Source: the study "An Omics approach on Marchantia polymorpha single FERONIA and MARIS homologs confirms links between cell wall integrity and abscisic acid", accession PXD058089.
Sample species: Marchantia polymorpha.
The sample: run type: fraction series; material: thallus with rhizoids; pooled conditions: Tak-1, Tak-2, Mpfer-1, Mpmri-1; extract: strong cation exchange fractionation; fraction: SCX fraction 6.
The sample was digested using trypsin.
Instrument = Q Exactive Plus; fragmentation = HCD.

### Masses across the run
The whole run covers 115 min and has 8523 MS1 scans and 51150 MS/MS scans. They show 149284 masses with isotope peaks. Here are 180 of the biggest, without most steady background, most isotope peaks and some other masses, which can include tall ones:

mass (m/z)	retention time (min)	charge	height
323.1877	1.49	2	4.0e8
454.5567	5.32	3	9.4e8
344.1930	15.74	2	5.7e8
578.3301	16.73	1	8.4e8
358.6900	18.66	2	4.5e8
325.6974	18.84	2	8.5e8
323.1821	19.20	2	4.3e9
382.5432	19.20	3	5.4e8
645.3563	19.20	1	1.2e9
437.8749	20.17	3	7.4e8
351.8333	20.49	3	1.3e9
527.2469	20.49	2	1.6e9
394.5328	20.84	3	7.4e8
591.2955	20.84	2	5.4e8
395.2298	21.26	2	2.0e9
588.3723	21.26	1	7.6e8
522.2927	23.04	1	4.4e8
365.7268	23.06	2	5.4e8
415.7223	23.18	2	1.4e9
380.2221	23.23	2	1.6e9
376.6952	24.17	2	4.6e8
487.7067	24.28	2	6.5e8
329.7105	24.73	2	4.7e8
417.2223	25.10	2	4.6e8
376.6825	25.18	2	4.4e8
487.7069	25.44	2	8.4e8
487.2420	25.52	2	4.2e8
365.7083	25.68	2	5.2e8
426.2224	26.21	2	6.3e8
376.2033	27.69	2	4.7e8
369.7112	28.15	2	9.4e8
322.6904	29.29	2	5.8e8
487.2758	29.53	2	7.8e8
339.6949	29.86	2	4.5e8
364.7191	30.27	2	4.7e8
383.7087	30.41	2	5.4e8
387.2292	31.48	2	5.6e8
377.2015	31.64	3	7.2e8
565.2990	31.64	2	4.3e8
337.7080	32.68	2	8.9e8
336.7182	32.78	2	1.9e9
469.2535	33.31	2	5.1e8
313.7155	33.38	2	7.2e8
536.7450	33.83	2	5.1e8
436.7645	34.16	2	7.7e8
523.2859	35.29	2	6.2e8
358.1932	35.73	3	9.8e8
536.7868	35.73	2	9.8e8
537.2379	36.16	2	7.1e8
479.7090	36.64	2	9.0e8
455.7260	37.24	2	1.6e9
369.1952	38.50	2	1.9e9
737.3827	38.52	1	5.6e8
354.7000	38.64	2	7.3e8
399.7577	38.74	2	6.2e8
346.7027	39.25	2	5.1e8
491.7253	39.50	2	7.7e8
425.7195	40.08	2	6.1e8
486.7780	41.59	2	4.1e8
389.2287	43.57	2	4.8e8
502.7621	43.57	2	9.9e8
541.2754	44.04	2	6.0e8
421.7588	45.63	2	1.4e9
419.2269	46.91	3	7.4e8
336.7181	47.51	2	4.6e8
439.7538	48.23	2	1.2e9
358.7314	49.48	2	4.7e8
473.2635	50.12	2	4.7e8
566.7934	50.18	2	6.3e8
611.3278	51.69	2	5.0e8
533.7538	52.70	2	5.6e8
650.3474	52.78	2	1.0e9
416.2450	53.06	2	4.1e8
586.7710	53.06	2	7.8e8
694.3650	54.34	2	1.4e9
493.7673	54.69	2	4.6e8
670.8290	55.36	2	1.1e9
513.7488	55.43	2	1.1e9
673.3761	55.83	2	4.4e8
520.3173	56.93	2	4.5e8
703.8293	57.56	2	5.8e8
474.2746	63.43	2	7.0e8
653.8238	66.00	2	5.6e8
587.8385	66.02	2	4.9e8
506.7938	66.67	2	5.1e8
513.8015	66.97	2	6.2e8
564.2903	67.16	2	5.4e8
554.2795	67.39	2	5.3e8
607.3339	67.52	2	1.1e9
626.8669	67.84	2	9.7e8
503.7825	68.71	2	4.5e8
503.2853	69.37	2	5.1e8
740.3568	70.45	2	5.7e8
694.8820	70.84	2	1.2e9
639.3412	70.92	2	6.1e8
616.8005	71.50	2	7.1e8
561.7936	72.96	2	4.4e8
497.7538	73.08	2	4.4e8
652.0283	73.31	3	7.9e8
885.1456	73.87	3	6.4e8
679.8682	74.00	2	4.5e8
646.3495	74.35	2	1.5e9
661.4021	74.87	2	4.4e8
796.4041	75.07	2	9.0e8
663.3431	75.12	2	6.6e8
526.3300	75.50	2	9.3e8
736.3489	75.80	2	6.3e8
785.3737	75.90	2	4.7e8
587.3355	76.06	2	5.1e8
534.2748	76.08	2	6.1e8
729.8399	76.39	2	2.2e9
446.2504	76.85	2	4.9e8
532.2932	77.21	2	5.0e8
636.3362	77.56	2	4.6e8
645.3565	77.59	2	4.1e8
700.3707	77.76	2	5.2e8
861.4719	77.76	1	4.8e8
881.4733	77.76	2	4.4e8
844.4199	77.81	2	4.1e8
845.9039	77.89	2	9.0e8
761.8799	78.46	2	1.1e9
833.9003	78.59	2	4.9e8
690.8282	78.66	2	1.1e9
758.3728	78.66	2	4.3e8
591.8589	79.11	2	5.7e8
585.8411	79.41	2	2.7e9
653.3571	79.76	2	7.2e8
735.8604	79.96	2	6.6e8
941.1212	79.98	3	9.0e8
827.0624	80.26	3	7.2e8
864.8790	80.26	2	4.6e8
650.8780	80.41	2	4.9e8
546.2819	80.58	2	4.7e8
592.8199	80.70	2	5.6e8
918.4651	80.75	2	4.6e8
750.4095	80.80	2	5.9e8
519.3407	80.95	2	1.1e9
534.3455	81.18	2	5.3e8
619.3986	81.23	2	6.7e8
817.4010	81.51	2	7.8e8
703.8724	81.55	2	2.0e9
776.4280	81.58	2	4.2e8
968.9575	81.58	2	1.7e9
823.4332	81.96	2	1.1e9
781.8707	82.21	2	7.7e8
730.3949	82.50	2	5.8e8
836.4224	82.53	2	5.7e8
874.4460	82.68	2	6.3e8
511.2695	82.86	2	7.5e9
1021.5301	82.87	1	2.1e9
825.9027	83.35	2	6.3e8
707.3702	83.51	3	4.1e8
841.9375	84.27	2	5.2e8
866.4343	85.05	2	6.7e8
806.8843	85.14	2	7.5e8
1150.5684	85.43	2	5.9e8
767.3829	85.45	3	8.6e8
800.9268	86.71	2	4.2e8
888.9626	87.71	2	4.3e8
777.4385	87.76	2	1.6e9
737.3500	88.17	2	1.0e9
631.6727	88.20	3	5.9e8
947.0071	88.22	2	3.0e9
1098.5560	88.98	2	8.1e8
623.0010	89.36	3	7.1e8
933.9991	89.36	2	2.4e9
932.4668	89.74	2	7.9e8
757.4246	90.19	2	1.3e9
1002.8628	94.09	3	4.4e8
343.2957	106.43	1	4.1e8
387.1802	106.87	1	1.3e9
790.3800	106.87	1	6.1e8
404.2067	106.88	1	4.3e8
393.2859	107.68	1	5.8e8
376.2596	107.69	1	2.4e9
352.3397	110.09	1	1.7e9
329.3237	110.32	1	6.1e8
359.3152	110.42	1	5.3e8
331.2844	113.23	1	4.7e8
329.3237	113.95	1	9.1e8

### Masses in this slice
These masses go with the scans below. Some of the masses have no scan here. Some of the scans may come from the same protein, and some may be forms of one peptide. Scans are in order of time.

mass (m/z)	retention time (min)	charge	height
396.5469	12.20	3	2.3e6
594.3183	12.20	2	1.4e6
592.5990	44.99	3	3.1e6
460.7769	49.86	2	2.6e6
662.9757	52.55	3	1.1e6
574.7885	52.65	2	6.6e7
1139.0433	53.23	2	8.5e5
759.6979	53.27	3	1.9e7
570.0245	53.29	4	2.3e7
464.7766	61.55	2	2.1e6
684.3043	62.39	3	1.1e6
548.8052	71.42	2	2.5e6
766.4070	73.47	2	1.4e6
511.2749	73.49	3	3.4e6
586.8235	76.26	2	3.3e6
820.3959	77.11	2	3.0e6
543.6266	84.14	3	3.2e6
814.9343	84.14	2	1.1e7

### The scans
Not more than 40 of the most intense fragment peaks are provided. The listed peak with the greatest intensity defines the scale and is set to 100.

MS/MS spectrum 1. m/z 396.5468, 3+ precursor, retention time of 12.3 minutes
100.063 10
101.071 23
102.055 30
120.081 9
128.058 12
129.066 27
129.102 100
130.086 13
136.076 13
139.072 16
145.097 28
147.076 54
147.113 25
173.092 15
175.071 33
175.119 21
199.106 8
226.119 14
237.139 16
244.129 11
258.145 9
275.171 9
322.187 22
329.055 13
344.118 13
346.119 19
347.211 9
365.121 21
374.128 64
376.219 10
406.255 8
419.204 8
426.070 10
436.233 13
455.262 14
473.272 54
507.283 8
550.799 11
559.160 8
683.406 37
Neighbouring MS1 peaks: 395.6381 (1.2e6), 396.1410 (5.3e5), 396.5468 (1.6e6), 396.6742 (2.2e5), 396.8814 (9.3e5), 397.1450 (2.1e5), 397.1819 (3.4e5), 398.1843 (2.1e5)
What each peak is: y1 at 147.11, y2 at 275.17, y3 at 376.22, y4 at 473.27, y4(2+) at 237.14, y6 at 683.41, y7(2+) at 406.26, y9(2+) at 507.28, y10(2+) at 550.80, b2 at 175.07, y1-H2O at 129.10, y1-NH3 at 130.09, y2-NH3 at 258.15, y4-H2O at 455.26, a2 at 147.08, imm Q at 101.07
Interpretation: SSSDKPLPTQK (99%)

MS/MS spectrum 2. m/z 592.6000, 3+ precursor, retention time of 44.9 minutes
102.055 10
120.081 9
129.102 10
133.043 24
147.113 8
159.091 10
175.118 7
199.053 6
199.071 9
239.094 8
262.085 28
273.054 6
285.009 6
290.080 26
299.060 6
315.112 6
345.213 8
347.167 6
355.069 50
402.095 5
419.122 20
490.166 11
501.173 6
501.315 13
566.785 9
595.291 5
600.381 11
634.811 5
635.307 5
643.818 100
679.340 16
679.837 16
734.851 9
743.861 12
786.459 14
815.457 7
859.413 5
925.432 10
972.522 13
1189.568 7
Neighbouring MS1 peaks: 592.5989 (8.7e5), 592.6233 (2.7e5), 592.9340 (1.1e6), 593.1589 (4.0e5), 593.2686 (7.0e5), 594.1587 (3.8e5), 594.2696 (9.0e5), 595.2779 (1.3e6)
What each peak is: y1 at 147.11, y3 at 345.21, y4 at 501.32, y5 at 600.38, y6 at 786.46, y8 at 972.52, y9(2+) at 566.79, y10 at 1189.57, y10(2+) at 595.29, y11(2+) at 643.82, y12(2+) at 679.34, y13(2+) at 743.86, b2 at 290.08, b3 at 419.12, b4 at 490.17, y1-H2O at 129.10, y11-H2O(2+) at 634.81, y11-NH3(2+) at 635.31, y13-H2O(2+) at 734.85, a1 at 133.04, a2 at 262.09, int PGC[Carbamidomethyl] at 315.11, int PGC[Carbamidomethyl]GE at 501.17, imm E at 102.06, imm W at 159.09, y12(2+)+i at 679.84
Interpretation: C[Carbamidomethyl]EEAPGC[Carbamidomethyl]GEWVRPTK (99%)

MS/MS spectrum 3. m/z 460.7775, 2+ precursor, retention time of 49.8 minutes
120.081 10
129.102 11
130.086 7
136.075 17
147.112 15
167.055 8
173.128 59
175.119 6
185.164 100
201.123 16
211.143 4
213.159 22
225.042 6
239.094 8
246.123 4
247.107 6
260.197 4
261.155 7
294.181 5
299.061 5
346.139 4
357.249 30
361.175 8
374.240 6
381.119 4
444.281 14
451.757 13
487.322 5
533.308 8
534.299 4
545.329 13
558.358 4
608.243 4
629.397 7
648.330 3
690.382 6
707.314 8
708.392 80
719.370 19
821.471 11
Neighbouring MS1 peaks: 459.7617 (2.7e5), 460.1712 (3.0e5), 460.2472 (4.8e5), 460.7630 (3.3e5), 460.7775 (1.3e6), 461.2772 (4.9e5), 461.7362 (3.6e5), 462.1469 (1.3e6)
What each peak is: y1 at 147.11, y2 at 260.20, y3 at 357.25, y4 at 444.28, y5 at 545.33, y6 at 708.39, y7 at 821.47, b2 at 213.16, y1-H2O at 129.10, y1-NH3 at 130.09, y6-H2O at 690.38, a2 at 185.16, int PL at 211.14, imm Y at 136.08
Interpretation: VIYTSPLK (99%)

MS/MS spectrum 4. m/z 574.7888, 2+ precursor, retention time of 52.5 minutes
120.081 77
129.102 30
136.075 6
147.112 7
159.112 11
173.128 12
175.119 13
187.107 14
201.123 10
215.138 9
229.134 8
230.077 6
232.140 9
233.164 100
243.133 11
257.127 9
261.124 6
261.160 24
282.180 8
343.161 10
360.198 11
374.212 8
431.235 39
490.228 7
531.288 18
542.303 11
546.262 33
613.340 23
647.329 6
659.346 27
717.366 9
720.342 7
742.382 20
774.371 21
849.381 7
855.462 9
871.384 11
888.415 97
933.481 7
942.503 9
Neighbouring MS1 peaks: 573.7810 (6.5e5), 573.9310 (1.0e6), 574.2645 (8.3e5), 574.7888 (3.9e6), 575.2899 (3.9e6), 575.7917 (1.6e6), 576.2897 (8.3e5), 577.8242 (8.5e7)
What each peak is: y1 at 147.11, y5 at 659.35, y7 at 888.42, b2 at 261.16, b4 at 490.23, y1-H2O at 129.10, y7-NH3 at 871.38, a2 at 233.16, int DN at 230.08, int IDN at 343.16, imm F at 120.08
Interpretation: FIDNFHLDK (35%)

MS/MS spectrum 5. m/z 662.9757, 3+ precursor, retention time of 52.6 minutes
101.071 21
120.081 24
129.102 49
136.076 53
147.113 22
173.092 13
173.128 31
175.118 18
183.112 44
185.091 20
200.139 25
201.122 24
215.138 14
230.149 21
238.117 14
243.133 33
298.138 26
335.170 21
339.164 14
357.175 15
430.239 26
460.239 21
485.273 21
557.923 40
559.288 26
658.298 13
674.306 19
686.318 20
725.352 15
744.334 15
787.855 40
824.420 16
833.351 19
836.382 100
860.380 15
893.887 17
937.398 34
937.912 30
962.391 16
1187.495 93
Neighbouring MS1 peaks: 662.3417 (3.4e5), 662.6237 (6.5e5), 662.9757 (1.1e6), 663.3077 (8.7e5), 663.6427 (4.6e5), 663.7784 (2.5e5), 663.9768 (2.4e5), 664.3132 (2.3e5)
What each peak is: y1 at 175.12, y4 at 430.24, y5 at 559.29, y6 at 674.31, y7 at 860.38, y10 at 1187.50, y11(2+) at 658.30, y13(2+) at 744.33, y14(2+) at 787.86, y15(2+) at 836.38, y15(3+) at 557.92, y16(2+) at 893.89, y17(2+) at 937.40, b2 at 201.12, b2-H2O at 183.11, b3-H2O at 298.14, a2 at 173.13, int AT at 173.09, int PS at 185.09, int TK at 230.15, int PSAT at 357.18, int PSATK at 485.27
Interpretation: ISDPSATKPDDWDESAPR (99%)

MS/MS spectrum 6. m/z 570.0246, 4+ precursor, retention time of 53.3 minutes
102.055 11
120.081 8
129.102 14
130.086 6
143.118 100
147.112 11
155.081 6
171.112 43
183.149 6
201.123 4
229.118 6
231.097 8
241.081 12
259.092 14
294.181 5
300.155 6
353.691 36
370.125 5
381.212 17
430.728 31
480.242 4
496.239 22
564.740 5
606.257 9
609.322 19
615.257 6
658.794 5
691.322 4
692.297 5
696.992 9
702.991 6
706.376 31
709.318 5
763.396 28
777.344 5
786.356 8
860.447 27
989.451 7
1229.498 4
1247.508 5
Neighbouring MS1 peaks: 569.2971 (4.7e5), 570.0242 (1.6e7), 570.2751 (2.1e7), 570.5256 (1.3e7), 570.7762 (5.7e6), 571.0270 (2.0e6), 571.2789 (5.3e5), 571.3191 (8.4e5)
What each peak is: y1 at 147.11, y2 at 294.18, y3 at 381.21, y4 at 496.24, y5 at 609.32, y6 at 706.38, y6(2+) at 353.69, y7 at 763.40, y8 at 860.45, y8(2+) at 430.73, y18(3+) at 702.99, b2 at 171.11, b3 at 300.16, b11(2+) at 658.79, b12(2+) at 709.32, b14(2+) at 786.36, y1-H2O at 129.10, y1-NH3 at 130.09, b14-H2O(2+) at 777.34, a2 at 143.12, int PG at 155.08, int VE-CO at 201.12, int VE at 229.12, int EE-CO at 231.10, int EE-H2O at 241.08, int EE at 259.09, int PGPLD at 480.24, imm E at 102.06, imm F at 120.08
Interpretation: AVEEEEKEKEDTPGPLDSFK (99%)

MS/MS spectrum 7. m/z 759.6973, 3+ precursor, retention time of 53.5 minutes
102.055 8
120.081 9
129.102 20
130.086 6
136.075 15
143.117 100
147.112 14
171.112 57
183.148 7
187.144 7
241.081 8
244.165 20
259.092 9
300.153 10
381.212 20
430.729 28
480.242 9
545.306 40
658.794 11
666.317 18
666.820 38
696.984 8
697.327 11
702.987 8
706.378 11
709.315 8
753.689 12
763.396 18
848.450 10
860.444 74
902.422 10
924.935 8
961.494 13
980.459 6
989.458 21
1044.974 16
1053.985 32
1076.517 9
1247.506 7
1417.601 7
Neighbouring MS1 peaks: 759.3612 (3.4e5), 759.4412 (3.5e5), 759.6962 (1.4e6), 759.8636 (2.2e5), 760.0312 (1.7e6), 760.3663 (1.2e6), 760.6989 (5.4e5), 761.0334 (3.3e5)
The same neutral mass as scan 6, at another charge and at about the same time. The peaks in common include that scan's b12(2+), y1, y3, y6, y7, y8, y8(2+) and y18(3+).
What each peak is: y1 at 147.11, y3 at 381.21, y6 at 706.38, y7 at 763.40, y8 at 860.44, y8(2+) at 430.73, y9 at 961.49, y10 at 1076.52, y16(2+) at 924.94, y17(2+) at 989.46, y18(2+) at 1053.99, y18(3+) at 702.99, b2 at 171.11, b3 at 300.15, b11(2+) at 658.79, b12(2+) at 709.32, y1-H2O at 129.10, y1-NH3 at 130.09, y17-H2O(2+) at 980.46, y18-H2O(2+) at 1044.97, a2 at 143.12, precursor-H2O(3+) at 753.69, int EE-H2O at 241.08, int EE at 259.09, int PGPLD at 480.24, imm E at 102.06, imm F at 120.08
Interpretation: AVEEEEKEKEDTPGPLDSFK (99%)

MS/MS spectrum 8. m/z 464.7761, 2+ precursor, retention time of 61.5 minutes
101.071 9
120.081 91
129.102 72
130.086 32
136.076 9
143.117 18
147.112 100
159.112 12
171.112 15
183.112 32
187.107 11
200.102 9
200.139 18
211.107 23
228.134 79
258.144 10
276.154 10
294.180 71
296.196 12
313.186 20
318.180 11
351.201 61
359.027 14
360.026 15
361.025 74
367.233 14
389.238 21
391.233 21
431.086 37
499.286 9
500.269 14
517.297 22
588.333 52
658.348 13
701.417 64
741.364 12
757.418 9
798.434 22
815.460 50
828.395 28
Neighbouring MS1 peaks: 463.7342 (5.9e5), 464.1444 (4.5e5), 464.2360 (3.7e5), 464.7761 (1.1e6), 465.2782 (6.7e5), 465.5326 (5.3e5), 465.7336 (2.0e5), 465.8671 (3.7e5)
What each peak is: y1 at 147.11, y2 at 276.15, y3 at 389.24, y4 at 517.30, y5 at 588.33, y6 at 701.42, y7 at 815.46, b2 at 228.13, y1-H2O at 129.10, y1-NH3 at 130.09, y2-H2O at 258.14, y4-H2O at 499.29, y4-NH3 at 500.27, y7-NH3 at 798.43, b2-NH3 at 211.11, a2 at 200.14, int AQ at 200.10, int LAQ at 313.19, imm Q at 101.07
Interpretation: LNLAQLEK (99%)

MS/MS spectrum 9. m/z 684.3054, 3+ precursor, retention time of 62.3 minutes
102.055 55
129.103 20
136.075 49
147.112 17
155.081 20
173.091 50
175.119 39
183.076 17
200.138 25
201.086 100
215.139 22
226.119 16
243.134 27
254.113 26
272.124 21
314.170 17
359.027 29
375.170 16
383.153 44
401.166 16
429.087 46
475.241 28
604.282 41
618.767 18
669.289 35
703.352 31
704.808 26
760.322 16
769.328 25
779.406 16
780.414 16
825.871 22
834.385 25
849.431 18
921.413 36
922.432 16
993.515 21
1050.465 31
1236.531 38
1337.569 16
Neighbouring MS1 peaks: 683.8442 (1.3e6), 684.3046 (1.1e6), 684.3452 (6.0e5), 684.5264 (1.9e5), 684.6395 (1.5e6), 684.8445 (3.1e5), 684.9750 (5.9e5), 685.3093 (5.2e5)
What each peak is: y1 at 175.12, y3 at 475.24, y4 at 604.28, y5 at 703.35, y6 at 834.39, y7 at 921.41, y8 at 1050.47, y10 at 1236.53, y10(2+) at 618.77, y11 at 1337.57, y11(2+) at 669.29, y12(2+) at 704.81, y13(2+) at 769.33, y14(2+) at 825.87, b2 at 201.09, b3 at 272.12, b4 at 401.17, y13-H2O(2+) at 760.32, b2-H2O at 183.08, b3-H2O at 254.11, b4-H2O at 383.15, a1 at 102.06, a2 at 173.09, int EI-CO at 215.14, int EI at 243.13, int AEI at 314.17, imm Y at 136.08
Interpretation: EAAEIEATGEESMVEYHR (99%)

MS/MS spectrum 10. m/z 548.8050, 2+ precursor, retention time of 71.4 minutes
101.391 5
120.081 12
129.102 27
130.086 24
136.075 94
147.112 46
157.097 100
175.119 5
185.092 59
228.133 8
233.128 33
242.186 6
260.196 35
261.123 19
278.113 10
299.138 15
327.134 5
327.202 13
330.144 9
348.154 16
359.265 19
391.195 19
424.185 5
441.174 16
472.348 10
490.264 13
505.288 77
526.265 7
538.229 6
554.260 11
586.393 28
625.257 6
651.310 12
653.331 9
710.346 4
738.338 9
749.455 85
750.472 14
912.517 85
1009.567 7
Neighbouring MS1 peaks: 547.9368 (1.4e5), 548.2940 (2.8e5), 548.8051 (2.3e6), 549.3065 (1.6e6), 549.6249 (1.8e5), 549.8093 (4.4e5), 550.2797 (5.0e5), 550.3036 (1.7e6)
What each peak is: y1 at 147.11, y2 at 260.20, y3 at 359.27, y4 at 472.35, y5 at 586.39, y6 at 749.46, y7 at 912.52, y8 at 1009.57, y8(2+) at 505.29, b2 at 185.09, b3 at 348.15, b5 at 625.26, b6 at 738.34, y1-H2O at 129.10, y1-NH3 at 130.09, y2-H2O at 242.19, b3-H2O at 330.14, a2 at 157.10, a6 at 710.35, int NI at 228.13, int PY-CO at 233.13, int PY at 261.12, int YN at 278.11, int YY-CO at 299.14, int YY at 327.13, int NIV at 327.20, int YNI at 391.20, int PYY at 424.19, int YYN at 441.17, int YNIV at 490.26, int PYYN at 538.23, int YYNI at 554.26, int PYYNI at 651.31, imm Y at 136.08
Interpretation: SPYYNIVLK (99%)

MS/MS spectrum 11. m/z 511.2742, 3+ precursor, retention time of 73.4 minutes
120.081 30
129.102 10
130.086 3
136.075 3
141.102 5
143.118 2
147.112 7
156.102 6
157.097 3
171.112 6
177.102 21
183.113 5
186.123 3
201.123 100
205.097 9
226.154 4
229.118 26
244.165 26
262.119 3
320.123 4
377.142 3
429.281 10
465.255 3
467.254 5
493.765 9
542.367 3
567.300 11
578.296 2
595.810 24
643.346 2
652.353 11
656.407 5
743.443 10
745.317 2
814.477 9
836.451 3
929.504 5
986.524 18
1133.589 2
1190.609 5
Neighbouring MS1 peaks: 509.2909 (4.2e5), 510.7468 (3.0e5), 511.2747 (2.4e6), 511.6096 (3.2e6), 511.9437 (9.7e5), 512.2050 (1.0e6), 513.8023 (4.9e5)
What each peak is: y1 at 147.11, y2 at 244.17, y4 at 429.28, y5 at 542.37, y6 at 656.41, y7 at 743.44, y8 at 814.48, y9 at 929.50, y9(2+) at 465.26, y10 at 986.52, y10(2+) at 493.77, y11 at 1133.59, y11(2+) at 567.30, y12 at 1190.61, y12(2+) at 595.81, y13(2+) at 652.35, b2 at 229.12, y1-H2O at 129.10, y1-NH3 at 130.09, y2-H2O at 226.15, y13-H2O(2+) at 643.35, a2 at 201.12, int IG-CO at 143.12, int IG at 171.11, int GF-CO at 177.10, int GK at 186.12, int GF at 205.10, int GFG at 262.12, int FGD at 320.12, int GFGD at 377.14, imm F at 120.08
Interpretation: DIIGFGDASNLGKPK (99%)

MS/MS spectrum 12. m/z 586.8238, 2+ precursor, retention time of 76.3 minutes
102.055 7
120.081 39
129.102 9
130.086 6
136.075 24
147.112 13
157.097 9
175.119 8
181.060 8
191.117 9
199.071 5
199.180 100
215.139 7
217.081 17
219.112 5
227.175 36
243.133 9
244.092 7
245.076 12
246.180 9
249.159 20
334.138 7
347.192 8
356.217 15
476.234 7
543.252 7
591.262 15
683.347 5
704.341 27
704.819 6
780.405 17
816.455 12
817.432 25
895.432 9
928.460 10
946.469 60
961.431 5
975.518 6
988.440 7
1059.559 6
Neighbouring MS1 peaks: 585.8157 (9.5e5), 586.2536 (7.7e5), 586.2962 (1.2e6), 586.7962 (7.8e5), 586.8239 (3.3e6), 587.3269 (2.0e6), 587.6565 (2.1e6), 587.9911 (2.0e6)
What each peak is: y1 at 147.11, y3 at 347.19, y4 at 476.23, y5 at 591.26, y6 at 704.34, y7 at 817.43, y8 at 946.47, y9 at 1059.56, b2 at 227.18, b3 at 356.22, y1-H2O at 129.10, y1-NH3 at 130.09, y8-H2O at 928.46, a2 at 199.18, int IE-CO at 215.14, int DE-CO at 217.08, int IE at 243.13, int DE at 245.08, imm E at 102.06
Interpretation: LIEILDEAEK (99%)

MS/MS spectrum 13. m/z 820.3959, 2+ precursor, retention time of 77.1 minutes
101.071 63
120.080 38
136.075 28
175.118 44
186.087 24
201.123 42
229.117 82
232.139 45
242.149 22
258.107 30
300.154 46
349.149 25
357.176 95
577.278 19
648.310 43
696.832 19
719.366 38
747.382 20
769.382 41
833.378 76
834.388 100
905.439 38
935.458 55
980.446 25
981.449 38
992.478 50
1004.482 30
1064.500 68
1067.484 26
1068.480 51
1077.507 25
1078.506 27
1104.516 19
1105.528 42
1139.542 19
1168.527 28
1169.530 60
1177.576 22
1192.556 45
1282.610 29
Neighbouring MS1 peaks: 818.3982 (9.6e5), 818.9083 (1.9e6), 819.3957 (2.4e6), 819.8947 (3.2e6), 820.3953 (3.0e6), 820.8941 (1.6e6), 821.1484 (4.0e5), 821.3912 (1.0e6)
What each peak is: y1 at 175.12, y4 at 577.28, y5 at 648.31, y6 at 747.38, y8 at 935.46, y9 at 1064.50, y10 at 1192.56, b2 at 229.12, b3 at 300.15, y12-H2O(2+) at 696.83, a2 at 201.12, imm Q at 101.07, imm F at 120.08
Interpretation: LDAFQETSVAC[Carbamidomethyl]LER isolated at M+1 (99%)

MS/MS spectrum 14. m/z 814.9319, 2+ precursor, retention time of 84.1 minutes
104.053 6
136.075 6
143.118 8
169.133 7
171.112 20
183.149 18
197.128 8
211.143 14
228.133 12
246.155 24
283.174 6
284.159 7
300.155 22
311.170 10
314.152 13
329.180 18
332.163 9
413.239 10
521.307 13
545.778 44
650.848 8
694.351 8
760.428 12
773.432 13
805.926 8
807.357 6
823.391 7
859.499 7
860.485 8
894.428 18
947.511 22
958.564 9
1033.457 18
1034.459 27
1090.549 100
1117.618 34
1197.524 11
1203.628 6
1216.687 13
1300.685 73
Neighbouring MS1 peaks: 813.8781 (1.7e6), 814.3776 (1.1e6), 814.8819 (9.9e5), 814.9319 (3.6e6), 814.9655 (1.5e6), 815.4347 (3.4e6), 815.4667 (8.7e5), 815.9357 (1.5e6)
What each peak is: y2 at 246.16, y6 at 694.35, y7 at 823.39, y8 at 894.43, y10 at 1090.55, y10(2+) at 545.78, y11 at 1203.63, y12 at 1300.69, y12(2+) at 650.85, b2 at 171.11, b3 at 228.13, b4 at 329.18, b4-H2O at 311.17, b6-H2O at 521.31, a2 at 143.12, precursor-H2O(2+) at 805.93, int PV-CO at 169.13, int PL-CO at 183.15, int PV at 197.13, int PL at 211.14
Interpretation: VAGTPLPVAESVFDAR (90%)
Likely also present: EGLLVGISSGAATAAAIK/2 at m/z 814.96, with b3 at 300.16, b4 at 413.24, y10 at 860.49, y11 at 947.51, y13 at 1117.62, y14 at 1216.69

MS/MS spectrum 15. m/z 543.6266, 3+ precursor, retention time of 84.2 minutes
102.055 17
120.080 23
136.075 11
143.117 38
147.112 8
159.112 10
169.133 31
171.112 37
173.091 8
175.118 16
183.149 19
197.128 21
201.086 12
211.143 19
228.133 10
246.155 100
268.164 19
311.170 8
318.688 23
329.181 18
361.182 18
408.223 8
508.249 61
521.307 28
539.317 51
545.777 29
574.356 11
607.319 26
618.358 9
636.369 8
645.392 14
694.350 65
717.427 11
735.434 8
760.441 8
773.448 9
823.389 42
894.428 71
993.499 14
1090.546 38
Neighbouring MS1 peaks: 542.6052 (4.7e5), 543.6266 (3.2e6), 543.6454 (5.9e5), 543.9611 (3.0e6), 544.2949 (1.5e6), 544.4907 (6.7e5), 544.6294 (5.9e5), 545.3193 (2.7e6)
The same neutral mass as scan 14, in a different charge state and at about the same time. Recurring here: scan 14's b3, b4, y2, y6, y7, y8, y10 and y10(2+).
What each peak is: y1 at 175.12, y2 at 246.16, y3 at 361.18, y4 at 508.25, y5 at 607.32, y6 at 694.35, y7 at 823.39, y8 at 894.43, y9 at 993.50, y10 at 1090.55, y10(2+) at 545.78, b2 at 171.11, b3 at 228.13, b4 at 329.18, b6 at 539.32, b7 at 636.37, b8 at 735.43, b4-H2O at 311.17, b5-H2O at 408.22, b6-H2O at 521.31, b7-H2O at 618.36, b8-H2O at 717.43, a2 at 143.12, int PV-CO at 169.13, int AE-CO at 173.09, int PL-CO at 183.15, int PV at 197.13, int AE at 201.09, int PL at 211.14, int PVA at 268.16, imm E at 102.06, imm F at 120.08
Interpretation: VAGTPLPVAESVFDAR (99%)

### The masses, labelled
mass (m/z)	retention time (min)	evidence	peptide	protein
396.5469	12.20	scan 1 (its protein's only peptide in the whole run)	SSSDKPLPTQK	SET domain-containing protein (A0A2R6WK59) (rests on one peptide)
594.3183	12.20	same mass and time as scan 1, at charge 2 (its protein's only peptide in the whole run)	SSSDKPLPTQK	SET domain-containing protein (A0A2R6WK59) (rests on one peptide)
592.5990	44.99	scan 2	C[Carbamidomethyl]EEAPGC[Carbamidomethyl]GEWVRPTK	Calnexin homolog (A0AAF6B6Z2)
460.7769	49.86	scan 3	VIYTSPLK	Superkiller viralicidic activity 2-like 2 (A0A176VYM8)
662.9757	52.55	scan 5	ISDPSATKPDDWDESAPR	Calnexin homolog (A0AAF6B6Z2)
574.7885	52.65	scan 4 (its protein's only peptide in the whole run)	FIDNFHLDK (only a guess)	Uncharacterized protein (A0AAF6BVN2), if the peptide is right (rests on one peptide)
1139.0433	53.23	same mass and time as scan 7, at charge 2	AVEEEEKEKEDTPGPLDSFK	Calnexin homolog (A0AAF6B6Z2)
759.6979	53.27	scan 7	AVEEEEKEKEDTPGPLDSFK	Calnexin homolog (A0AAF6B6Z2)
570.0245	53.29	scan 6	AVEEEEKEKEDTPGPLDSFK	Calnexin homolog (A0AAF6B6Z2)
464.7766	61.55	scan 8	LNLAQLEK	Superkiller viralicidic activity 2-like 2 (A0A176VYM8)
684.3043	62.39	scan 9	EAAEIEATGEESMVEYHR	Superkiller viralicidic activity 2-like 2 (A0A176VYM8)
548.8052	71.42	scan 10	SPYYNIVLK	Peptidase A1 domain-containing protein (A0A176WCP1)
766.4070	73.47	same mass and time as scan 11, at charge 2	DIIGFGDASNLGKPK	Peptidase A1 domain-containing protein (A0A176WCP1)
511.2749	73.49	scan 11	DIIGFGDASNLGKPK	Peptidase A1 domain-containing protein (A0A176WCP1)
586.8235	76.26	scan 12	LIEILDEAEK	Calnexin homolog (A0AAF6B6Z2)
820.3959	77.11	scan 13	LDAFQETSVAC[Carbamidomethyl]LER isolated at M+1	Superkiller viralicidic activity 2-like 2 (A0A176VYM8)
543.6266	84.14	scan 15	VAGTPLPVAESVFDAR	Peptidase A1 domain-containing protein (A0A176WCP1)
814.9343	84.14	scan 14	VAGTPLPVAESVFDAR	Peptidase A1 domain-containing protein (A0A176WCP1)

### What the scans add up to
- Scans 2, 5, 6, 7 and 12: 4 peptides of Calnexin homolog (Mp_4g06370, A0AAF6B6Z2). These scans cover residues 236-253, 303-317, 408-427 and 450-459 of its 539 residues.
- Scans 3, 8, 9 and 13: 4 peptides of Superkiller viralicidic activity 2-like 2 (AXG93_949s1040, A0A176VYM8). These scans cover residues 258-271, 303-310, 750-767 and 770-777 of its 1188 residues.
- Scans 10, 11, 14 and 15: 3 peptides of Peptidase A1 domain-containing protein (AXG93_2018s1550, A0A176WCP1). These scans cover residues 271-285, 365-373 and 377-392 of its 751 residues.